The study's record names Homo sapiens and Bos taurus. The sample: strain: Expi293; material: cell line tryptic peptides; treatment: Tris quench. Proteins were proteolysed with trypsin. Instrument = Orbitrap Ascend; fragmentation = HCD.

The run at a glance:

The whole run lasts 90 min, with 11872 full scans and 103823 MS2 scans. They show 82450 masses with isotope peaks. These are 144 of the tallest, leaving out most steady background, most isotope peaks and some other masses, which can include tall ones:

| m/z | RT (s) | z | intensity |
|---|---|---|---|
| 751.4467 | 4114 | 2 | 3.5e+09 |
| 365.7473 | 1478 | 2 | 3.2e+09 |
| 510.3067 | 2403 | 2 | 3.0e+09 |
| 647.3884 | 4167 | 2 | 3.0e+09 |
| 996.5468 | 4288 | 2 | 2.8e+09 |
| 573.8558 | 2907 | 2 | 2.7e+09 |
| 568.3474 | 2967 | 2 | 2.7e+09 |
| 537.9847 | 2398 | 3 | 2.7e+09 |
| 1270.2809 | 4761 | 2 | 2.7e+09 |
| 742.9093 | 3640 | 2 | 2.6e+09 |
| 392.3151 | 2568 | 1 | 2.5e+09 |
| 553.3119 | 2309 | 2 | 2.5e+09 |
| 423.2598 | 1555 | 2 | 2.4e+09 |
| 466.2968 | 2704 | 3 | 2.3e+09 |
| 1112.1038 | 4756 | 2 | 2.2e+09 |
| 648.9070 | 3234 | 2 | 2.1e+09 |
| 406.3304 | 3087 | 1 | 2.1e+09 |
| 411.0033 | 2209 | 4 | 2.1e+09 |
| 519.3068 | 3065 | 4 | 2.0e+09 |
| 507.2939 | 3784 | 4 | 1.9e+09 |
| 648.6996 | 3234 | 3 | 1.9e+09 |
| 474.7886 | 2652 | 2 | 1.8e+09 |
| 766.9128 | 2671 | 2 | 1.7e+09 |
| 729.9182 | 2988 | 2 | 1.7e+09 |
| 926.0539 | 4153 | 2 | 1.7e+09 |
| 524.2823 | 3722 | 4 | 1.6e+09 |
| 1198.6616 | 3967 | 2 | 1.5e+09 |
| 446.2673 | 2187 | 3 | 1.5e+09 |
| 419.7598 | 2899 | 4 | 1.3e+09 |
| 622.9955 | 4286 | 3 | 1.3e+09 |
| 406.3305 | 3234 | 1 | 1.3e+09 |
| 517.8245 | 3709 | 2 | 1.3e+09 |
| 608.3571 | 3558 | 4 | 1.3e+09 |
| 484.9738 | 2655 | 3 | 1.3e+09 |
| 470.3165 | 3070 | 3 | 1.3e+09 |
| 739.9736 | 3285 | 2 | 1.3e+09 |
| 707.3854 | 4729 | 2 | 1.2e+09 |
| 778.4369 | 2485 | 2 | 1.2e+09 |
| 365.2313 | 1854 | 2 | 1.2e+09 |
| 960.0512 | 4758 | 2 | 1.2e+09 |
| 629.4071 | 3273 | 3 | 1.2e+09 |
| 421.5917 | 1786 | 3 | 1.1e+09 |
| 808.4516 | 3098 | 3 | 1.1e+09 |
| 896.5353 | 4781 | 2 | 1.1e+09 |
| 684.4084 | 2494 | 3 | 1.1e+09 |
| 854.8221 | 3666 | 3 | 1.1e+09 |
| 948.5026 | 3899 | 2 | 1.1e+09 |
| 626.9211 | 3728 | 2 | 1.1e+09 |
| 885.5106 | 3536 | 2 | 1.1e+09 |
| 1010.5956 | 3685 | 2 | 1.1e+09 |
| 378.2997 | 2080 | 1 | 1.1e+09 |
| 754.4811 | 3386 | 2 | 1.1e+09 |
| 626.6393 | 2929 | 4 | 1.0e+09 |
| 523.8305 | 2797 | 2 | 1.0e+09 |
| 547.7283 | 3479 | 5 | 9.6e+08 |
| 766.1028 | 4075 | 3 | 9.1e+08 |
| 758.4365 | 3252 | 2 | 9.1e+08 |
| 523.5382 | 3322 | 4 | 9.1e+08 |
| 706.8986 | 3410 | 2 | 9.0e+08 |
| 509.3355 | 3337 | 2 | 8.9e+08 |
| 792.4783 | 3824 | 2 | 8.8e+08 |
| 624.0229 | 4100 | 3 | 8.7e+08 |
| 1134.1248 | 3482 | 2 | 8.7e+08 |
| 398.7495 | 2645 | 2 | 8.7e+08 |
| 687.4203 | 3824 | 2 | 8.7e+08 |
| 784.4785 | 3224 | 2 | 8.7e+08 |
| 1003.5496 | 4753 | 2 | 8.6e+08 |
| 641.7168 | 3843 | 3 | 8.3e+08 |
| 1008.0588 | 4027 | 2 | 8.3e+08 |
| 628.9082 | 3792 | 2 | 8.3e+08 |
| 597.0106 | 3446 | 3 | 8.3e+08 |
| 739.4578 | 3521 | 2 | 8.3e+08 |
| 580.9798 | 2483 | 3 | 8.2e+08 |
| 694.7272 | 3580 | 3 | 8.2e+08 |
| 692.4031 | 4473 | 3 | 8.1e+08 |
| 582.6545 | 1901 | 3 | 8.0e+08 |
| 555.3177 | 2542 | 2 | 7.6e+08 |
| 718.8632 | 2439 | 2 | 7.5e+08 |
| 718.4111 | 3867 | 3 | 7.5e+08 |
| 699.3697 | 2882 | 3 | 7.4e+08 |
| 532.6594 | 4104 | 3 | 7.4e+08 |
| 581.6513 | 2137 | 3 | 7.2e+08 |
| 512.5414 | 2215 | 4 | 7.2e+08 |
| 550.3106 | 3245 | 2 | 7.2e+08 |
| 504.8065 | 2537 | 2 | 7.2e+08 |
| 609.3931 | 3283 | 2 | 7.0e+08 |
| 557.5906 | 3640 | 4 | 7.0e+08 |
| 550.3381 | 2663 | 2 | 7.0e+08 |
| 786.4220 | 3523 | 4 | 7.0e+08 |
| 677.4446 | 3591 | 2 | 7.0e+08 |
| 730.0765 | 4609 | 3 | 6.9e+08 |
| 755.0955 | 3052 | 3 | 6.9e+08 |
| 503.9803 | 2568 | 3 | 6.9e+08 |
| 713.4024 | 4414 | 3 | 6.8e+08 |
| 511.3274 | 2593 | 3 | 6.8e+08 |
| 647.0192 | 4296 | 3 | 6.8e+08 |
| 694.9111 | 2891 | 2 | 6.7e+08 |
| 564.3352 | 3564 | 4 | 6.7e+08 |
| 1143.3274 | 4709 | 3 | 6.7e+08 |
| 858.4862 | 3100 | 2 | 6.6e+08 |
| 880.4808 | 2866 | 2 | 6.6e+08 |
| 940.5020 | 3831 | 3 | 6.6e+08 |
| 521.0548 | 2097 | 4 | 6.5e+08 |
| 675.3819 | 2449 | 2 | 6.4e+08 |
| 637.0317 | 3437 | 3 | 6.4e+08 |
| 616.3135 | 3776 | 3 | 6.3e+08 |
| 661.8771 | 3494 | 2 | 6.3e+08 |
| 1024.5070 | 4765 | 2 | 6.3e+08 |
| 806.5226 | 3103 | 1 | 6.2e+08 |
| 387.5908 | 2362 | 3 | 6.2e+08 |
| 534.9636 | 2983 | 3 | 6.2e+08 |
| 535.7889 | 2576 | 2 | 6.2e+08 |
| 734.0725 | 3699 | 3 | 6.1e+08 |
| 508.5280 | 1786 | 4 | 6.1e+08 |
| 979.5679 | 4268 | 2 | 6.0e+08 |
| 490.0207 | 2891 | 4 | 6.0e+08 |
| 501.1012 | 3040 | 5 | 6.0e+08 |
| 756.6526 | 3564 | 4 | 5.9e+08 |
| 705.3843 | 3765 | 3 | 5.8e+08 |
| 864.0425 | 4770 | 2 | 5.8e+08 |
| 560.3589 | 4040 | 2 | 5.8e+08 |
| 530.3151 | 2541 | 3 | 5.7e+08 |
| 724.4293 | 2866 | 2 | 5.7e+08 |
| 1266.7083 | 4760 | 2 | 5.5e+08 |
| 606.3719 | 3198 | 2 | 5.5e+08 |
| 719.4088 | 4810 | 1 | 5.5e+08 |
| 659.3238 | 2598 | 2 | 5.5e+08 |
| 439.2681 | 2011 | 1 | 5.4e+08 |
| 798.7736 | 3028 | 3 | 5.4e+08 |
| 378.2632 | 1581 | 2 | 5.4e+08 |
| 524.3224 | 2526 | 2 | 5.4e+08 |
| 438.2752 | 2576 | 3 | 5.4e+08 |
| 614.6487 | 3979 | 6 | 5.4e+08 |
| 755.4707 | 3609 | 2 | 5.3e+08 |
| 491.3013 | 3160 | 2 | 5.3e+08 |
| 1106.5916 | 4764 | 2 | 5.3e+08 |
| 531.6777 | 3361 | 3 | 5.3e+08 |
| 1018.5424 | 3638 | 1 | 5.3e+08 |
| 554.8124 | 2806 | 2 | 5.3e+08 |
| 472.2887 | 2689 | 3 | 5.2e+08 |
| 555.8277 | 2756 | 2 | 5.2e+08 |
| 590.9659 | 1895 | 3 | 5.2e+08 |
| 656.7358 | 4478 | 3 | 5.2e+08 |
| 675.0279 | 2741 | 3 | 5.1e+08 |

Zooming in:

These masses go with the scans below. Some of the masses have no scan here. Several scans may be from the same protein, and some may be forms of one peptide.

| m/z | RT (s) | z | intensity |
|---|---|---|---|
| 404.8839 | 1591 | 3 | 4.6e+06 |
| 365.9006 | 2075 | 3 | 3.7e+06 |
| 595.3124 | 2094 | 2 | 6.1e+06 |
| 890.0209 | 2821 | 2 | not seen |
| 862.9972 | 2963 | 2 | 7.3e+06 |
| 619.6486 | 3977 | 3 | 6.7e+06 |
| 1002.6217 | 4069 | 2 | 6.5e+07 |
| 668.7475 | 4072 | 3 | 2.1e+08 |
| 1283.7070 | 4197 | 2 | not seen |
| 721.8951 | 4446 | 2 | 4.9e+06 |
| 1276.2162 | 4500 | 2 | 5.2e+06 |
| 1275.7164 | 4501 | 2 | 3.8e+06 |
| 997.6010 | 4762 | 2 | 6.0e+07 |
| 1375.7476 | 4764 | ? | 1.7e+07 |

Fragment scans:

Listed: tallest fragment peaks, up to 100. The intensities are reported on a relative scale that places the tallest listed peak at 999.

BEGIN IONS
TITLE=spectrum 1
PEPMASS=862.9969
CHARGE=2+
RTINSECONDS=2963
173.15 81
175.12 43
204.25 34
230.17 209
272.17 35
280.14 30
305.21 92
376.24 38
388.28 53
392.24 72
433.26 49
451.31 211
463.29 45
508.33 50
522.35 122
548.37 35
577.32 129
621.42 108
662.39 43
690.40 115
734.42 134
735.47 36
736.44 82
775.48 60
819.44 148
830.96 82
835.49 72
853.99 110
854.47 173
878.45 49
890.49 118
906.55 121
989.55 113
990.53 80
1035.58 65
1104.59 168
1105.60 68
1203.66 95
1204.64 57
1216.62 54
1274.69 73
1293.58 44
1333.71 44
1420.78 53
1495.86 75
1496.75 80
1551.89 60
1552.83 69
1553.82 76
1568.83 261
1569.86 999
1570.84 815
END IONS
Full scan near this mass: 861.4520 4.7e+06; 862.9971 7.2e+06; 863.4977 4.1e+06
Assignments: 451.31 y1+ +K[TMTpro], 522.35 y2+ +A, 621.42 y3+ +V, 736.44 y4+ +D, 906.55 y6+ +AV, 1035.58 y7+ +E, 392.24 b1+ +[TMTpro]-S, 463.29 b2+ +A, 577.32 b3+ +N, 690.40 b4+ +I, 819.44 b5+ +E, 890.49 b6+ +A, 989.55 b7+ +V, 1104.59 b8+ +D, 1203.66 b9+ +V, 1274.69 b10+ +A, 853.99 prec-H2O++, 854.47 prec-NH3++, 305.21 intact tag
Matches:
- [TMTpro]-SANIEAVDVAK[TMTpro] 0.99
Protein: Glycine dehydrogenase (decarboxylating), mitochondrial (GLDC, P23378)

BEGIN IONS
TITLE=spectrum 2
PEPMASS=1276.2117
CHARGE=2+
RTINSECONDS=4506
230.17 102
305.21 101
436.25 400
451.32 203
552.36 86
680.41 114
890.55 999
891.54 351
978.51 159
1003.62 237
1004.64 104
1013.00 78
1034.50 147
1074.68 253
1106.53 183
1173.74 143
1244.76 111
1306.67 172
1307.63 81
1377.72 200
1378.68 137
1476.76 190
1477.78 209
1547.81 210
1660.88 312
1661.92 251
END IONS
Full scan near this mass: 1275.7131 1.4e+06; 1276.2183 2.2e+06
Assignments: 451.32 y1+ +K[TMTpro], 552.36 y2+ +T, 680.41 y3+ +Q, 890.55 y5+ +PL, 1003.62 y6+ +L, 1074.68 y7+ +A, 1173.74 y8+ +V, 1244.76 y9+ +A, 436.25 b1+ +[TMTpro]-M, 1106.53 b8+, 1306.67 b10+ +SL, 1377.72 b11+ +A, 1476.76 b12+ +V, 1547.81 b13+ +A, 1660.88 b14+ +L, 305.21 intact tag
Matches:
- [TMTpro]-MPSESAAQSLAVALPLQTK[TMTpro] with an M+1 precursor 0.99
Protein: Pleiotropic regulator 1 (PLRG1, O43660)

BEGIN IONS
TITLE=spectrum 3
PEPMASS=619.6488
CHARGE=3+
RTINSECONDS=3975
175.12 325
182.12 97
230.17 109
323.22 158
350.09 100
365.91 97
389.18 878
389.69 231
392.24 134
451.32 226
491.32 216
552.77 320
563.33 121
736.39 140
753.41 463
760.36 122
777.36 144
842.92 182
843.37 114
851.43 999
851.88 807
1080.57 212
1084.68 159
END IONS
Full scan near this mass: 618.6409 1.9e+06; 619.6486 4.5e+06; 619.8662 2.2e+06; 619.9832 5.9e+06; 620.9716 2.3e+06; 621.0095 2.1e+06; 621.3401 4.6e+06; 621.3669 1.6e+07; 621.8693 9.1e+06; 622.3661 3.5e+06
Assignments: 175.12 y1+ +R, 777.36 y6+, 389.18 y6++, 552.77 y9++ +VLD, 392.24 b1+ +[TMTpro]-S, 491.32 b2+ +V, 753.41 b4+ +FD, 1080.57 b7+ +VLD
Matches:
- [TMTpro]-SVFDVLDGEEMRR 0.90
Protein: Cap-specific mRNA (nucleoside-2'-O-)-methyltransferase 1 (CMTR1, Q8N1G2)

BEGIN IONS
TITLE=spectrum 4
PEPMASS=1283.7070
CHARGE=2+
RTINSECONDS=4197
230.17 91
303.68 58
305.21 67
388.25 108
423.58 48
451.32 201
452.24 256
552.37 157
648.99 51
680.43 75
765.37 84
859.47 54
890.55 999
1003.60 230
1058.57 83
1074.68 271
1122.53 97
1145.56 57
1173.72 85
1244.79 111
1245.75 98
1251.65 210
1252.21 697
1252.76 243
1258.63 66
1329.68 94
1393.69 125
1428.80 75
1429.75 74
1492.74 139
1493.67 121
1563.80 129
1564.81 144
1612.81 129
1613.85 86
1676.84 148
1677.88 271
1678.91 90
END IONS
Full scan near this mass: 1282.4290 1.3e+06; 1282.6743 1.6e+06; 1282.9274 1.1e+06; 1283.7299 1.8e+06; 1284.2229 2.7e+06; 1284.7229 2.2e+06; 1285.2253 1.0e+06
Assignments: 451.32 y1+ +K[TMTpro], 552.37 y2+ +T, 680.43 y3+ +Q, 890.55 y5+ +PL, 1074.68 y7+ +AL, 1244.79 y9+ +AV, 765.37 b4+, 1122.53 b8+, 1393.69 b11+ +SLA, 1492.74 b12+ +V, 1563.80 b13+ +A, 305.21 intact tag, 1564.81 b13+ isotope
Matches:
- [TMTpro]-M[Oxidation]PSESAAQSLAVALPLQTK[TMTpro] 0.99
Protein: Pleiotropic regulator 1 (PLRG1, O43660)

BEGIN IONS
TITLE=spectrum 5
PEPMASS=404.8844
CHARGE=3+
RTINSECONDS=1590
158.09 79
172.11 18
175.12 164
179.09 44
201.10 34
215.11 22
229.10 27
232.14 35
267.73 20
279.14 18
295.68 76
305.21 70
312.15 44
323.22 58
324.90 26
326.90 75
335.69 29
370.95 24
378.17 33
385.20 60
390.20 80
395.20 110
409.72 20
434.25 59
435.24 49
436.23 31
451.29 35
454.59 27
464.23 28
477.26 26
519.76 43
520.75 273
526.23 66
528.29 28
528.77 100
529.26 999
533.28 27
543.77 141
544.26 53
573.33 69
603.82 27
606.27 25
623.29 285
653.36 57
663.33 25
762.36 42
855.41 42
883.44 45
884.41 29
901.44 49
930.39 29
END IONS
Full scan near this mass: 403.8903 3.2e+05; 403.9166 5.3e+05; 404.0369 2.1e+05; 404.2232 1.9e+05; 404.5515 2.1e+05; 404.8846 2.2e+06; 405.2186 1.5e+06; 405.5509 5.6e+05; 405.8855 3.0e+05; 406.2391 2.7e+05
Assignments: 175.12 y1+ +R, 232.14 y2+ +G, 395.20 y3+ +Y, 526.23 y4+ +M, 623.29 y5+ +P, 312.15 y5++, 390.20 y6++ +R, 434.25 b1+ +[TMTpro]-E, 295.68 b2++ +R, 409.72 b4++ +PM, 519.76 b6++ +YG, 158.09 y1-NH3+, 215.11 y2-NH3+, 378.17 y3-NH3+, 606.27 y5-NH3+, 762.36 y6-NH3+, 573.33 b2-NH3+, 335.69 b3-NH3++, 305.21 intact tag
Matches:
- [TMTpro]-ERPMYGR 0.99
Protein: Emerin (EMD, P50402)

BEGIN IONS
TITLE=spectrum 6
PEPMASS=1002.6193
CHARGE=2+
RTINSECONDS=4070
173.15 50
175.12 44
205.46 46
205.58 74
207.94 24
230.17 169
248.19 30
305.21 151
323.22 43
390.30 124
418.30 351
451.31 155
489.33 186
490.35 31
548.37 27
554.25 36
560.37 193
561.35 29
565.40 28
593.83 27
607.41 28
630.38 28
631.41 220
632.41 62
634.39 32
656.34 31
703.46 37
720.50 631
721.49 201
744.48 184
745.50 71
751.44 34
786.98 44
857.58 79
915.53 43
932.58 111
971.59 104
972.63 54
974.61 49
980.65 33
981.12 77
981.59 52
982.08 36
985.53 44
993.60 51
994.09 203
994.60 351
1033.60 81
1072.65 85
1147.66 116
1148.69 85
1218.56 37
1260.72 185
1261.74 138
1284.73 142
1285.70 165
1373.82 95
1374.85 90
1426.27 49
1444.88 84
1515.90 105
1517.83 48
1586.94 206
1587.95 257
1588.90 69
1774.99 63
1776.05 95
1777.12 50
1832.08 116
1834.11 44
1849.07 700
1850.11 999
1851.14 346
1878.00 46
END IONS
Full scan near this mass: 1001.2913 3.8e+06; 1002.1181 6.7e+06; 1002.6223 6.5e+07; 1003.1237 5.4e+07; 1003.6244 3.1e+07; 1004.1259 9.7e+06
Assignments: 451.31 y1+ +K[TMTpro], 607.41 y2+ +R, 720.50 y3+ +L, 932.58 y5+ +PD, 1147.66 y7+ +NT, 1373.82 y9+ +IL, 1444.88 y10+ +A, 1515.90 y11+ +A, 1586.94 y12+ +A, 418.30 b1+ +[TMTpro]-I, 489.33 b2+ +A, 560.37 b3+ +A, 631.41 b4+ +A, 744.48 b5+ +I, 857.58 b6+ +L, 971.59 b7+ +N, 1072.65 b8+ +T, 1284.73 b10+ +PD, 703.46 y3-NH3+, 390.30 a1+, 993.60 prec-H2O++, 994.09 prec-NH3++, 305.21 intact tag, 994.60 prec-NH3++ isotope, 1587.95 y12+ isotope
Matches:
- [TMTpro]-IAAAILNTPDLRK[TMTpro] 0.99
Protein: Aspartate aminotransferase, mitochondrial (GOT2, P00505)

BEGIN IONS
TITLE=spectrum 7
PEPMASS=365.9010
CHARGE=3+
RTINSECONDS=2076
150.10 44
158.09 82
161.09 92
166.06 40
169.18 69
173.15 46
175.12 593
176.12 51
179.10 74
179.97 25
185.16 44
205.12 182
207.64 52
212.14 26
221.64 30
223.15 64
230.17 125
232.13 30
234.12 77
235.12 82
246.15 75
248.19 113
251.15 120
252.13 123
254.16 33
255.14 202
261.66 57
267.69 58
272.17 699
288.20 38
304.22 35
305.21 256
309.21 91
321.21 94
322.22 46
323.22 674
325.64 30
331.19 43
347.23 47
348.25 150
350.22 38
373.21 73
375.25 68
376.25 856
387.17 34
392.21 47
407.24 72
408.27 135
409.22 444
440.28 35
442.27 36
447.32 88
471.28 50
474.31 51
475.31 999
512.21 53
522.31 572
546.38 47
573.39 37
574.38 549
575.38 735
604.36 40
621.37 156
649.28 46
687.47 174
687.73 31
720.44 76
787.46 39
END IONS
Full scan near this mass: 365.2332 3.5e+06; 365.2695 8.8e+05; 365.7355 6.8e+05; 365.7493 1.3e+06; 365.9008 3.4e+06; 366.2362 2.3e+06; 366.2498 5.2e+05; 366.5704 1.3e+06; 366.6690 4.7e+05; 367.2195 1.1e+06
Assignments: 175.12 y1+ +R, 272.17 y2+ +P, 409.22 y3+ +H, 205.12 y3++, 522.31 y4+ +L, 261.66 y4++, 621.37 y5+ +V, 720.44 y6+ +V, 376.25 b1+ +[TMTpro]-A, 475.31 b2+ +V, 574.38 b3+ +V, 687.47 b4+ +L, 158.09 y1-NH3+, 255.14 y2-NH3+, 348.25 a1+, 447.32 a2+, 223.15 internal LH-CO, 251.15 internal LH, 350.22 internal VLH, 305.21 intact tag, 176.12 y1+ isotope
Matches:
- [TMTpro]-AVVLHPR 0.90
Protein: Pleiotropic regulator 1 (PLRG1, O43660)

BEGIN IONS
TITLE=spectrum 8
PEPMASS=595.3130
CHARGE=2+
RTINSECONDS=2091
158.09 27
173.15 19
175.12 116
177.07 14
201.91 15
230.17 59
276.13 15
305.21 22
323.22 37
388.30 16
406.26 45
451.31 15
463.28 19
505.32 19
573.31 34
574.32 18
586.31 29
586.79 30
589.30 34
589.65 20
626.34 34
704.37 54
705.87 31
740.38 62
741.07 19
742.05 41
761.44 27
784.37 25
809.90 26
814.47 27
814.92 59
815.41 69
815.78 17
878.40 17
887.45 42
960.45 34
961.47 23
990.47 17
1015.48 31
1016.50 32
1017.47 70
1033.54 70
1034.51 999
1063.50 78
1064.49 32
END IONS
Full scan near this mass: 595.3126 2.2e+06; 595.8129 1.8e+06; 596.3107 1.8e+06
Assignments: 175.12 y1+ +R, 784.37 y6+, 406.26 b1+ +[TMTpro]-T, 463.28 b2+ +G, 626.34 b3+ +Y, 740.38 b4+ +N, 887.45 b5+ +F, 158.09 y1-NH3+, 586.31 prec-H2O++, 586.79 prec-NH3++
Matches:
- [TMTpro]-TGYNFQR 0.99
Protein: Pleiotropic regulator 1 (PLRG1, O43660)

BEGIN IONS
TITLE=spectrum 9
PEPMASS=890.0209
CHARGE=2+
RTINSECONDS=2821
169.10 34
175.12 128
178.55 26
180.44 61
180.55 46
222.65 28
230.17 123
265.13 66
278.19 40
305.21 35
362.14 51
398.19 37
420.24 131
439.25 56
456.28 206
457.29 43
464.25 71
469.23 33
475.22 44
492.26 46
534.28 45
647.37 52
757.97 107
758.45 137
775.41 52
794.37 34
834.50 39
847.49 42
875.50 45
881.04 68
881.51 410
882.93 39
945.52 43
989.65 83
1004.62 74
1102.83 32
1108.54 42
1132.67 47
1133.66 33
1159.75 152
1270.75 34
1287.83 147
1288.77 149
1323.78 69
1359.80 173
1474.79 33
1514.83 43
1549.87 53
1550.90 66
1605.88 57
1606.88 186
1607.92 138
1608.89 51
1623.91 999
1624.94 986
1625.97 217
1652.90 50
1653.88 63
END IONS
Assignments: no assignments
Matches: none found

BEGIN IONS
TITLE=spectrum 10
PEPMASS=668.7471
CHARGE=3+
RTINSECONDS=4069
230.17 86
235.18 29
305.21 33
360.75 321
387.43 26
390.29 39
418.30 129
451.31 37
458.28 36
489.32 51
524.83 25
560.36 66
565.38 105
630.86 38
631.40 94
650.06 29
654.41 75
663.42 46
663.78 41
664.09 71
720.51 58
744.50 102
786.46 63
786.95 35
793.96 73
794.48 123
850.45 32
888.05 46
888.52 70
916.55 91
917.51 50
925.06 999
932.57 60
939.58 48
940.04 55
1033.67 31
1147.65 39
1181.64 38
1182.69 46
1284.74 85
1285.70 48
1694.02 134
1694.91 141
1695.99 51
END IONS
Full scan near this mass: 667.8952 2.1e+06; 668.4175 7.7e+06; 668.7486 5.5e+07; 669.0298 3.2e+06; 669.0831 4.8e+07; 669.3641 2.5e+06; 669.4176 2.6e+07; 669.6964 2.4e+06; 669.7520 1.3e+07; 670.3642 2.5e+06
Same neutral mass as scan 6, at another charge and at about the same time. The peaks in common include scan 6's b3+, b4+, b5+, b10+, y1+, y3+, y5+ and y7+.
Assignments: 451.31 y1+ +K[TMTpro], 720.51 y3+ +LR, 360.75 y3++, 932.57 y5+ +PD, 1147.65 y7+ +NT, 630.86 y8++ +L, 793.96 y12++, 418.30 b1+ +[TMTpro]-I, 489.32 b2+ +A, 560.36 b3+ +A, 631.40 b4+ +A, 744.50 b5+ +I, 1284.74 b10+, 458.28 y5-NH3++, 390.29 a1+, 305.21 intact tag
Matches:
- [TMTpro]-IAAAILNTPDLRK[TMTpro] 0.99
Protein: Aspartate aminotransferase, mitochondrial (GOT2, P00505)

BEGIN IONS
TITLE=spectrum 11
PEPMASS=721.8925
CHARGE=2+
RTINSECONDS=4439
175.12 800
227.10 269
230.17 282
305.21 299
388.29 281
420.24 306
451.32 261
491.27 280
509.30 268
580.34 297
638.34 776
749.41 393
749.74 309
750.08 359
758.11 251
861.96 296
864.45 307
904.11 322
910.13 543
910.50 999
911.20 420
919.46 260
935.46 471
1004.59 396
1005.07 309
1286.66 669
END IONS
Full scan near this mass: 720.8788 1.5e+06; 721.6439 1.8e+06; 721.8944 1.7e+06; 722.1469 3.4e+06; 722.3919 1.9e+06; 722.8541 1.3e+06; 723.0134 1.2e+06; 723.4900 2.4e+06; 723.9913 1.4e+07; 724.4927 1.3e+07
Assignments: no assignments
Matches: unidentified

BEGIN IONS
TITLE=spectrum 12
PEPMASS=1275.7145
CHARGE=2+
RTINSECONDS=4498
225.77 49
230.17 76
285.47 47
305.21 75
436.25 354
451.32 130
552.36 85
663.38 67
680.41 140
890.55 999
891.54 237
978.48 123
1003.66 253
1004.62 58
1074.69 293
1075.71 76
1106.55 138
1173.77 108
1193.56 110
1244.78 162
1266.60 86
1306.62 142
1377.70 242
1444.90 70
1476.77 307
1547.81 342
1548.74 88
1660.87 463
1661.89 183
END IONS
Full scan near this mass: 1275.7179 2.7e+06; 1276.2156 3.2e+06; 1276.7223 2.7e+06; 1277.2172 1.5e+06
Compared with scan 4, this peptide measures about 15.99 Da lighter. Shared peaks include scan 4's y1+, y2+, y5+, y7+ and y9+. Moved by the same mass: scan 4's b8+ to 1106.55, b11+ to 1377.70, b12+ to 1476.77, b13+ to 1547.81.
Assignments: 451.32 y1+ +K[TMTpro], 552.36 y2+ +T, 890.55 y5+ +PLQ, 1003.66 y6+ +L, 1074.69 y7+ +A, 1173.77 y8+ +V, 1244.78 y9+ +A, 1444.90 y11+ +SL, 436.25 b1+ +[TMTpro]-M, 978.48 b7+, 1106.55 b8+ +Q, 1193.56 b9+ +S, 1377.70 b11+ +LA, 1476.77 b12+ +V, 1547.81 b13+ +A, 1660.87 b14+ +L, 305.21 intact tag
Matches:
- [TMTpro]-MPSESAAQSLAVALPLQTK[TMTpro] 0.99
Protein: Pleiotropic regulator 1 (PLRG1, O43660)

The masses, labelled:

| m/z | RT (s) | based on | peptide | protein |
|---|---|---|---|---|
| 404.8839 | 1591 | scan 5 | [TMTpro]-ERPMYGR | EMD |
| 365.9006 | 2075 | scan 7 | [TMTpro]-AVVLHPR | PLRG1 |
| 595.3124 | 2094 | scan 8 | [TMTpro]-TGYNFQR | PLRG1 |
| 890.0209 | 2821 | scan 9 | unknown | - |
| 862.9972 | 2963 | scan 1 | [TMTpro]-SANIEAVDVAK[TMTpro] | GLDC |
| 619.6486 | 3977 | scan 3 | [TMTpro]-SVFDVLDGEEMRR | CMTR1 |
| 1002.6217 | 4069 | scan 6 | [TMTpro]-IAAAILNTPDLRK[TMTpro] | GOT2 |
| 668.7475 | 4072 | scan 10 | [TMTpro]-IAAAILNTPDLRK[TMTpro] | GOT2 |
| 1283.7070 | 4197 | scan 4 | [TMTpro]-M[Oxidation]PSESAAQSLAVALPLQTK[TMTpro] | PLRG1 |
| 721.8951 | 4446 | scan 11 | unknown | - |
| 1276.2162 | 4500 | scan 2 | [TMTpro]-MPSESAAQSLAVALPLQTK[TMTpro] with an M+1 precursor | PLRG1 |
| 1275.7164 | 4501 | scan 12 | [TMTpro]-MPSESAAQSLAVALPLQTK[TMTpro] | PLRG1 |
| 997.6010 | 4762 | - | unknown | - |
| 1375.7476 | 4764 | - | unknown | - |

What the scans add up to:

- Scans 2, 4, 7, 8 and 12: 3 peptides of Pleiotropic regulator 1 (PLRG1, O43660). These scans cover residues 117-135, 377-383 and 443-449 of its 514 residues.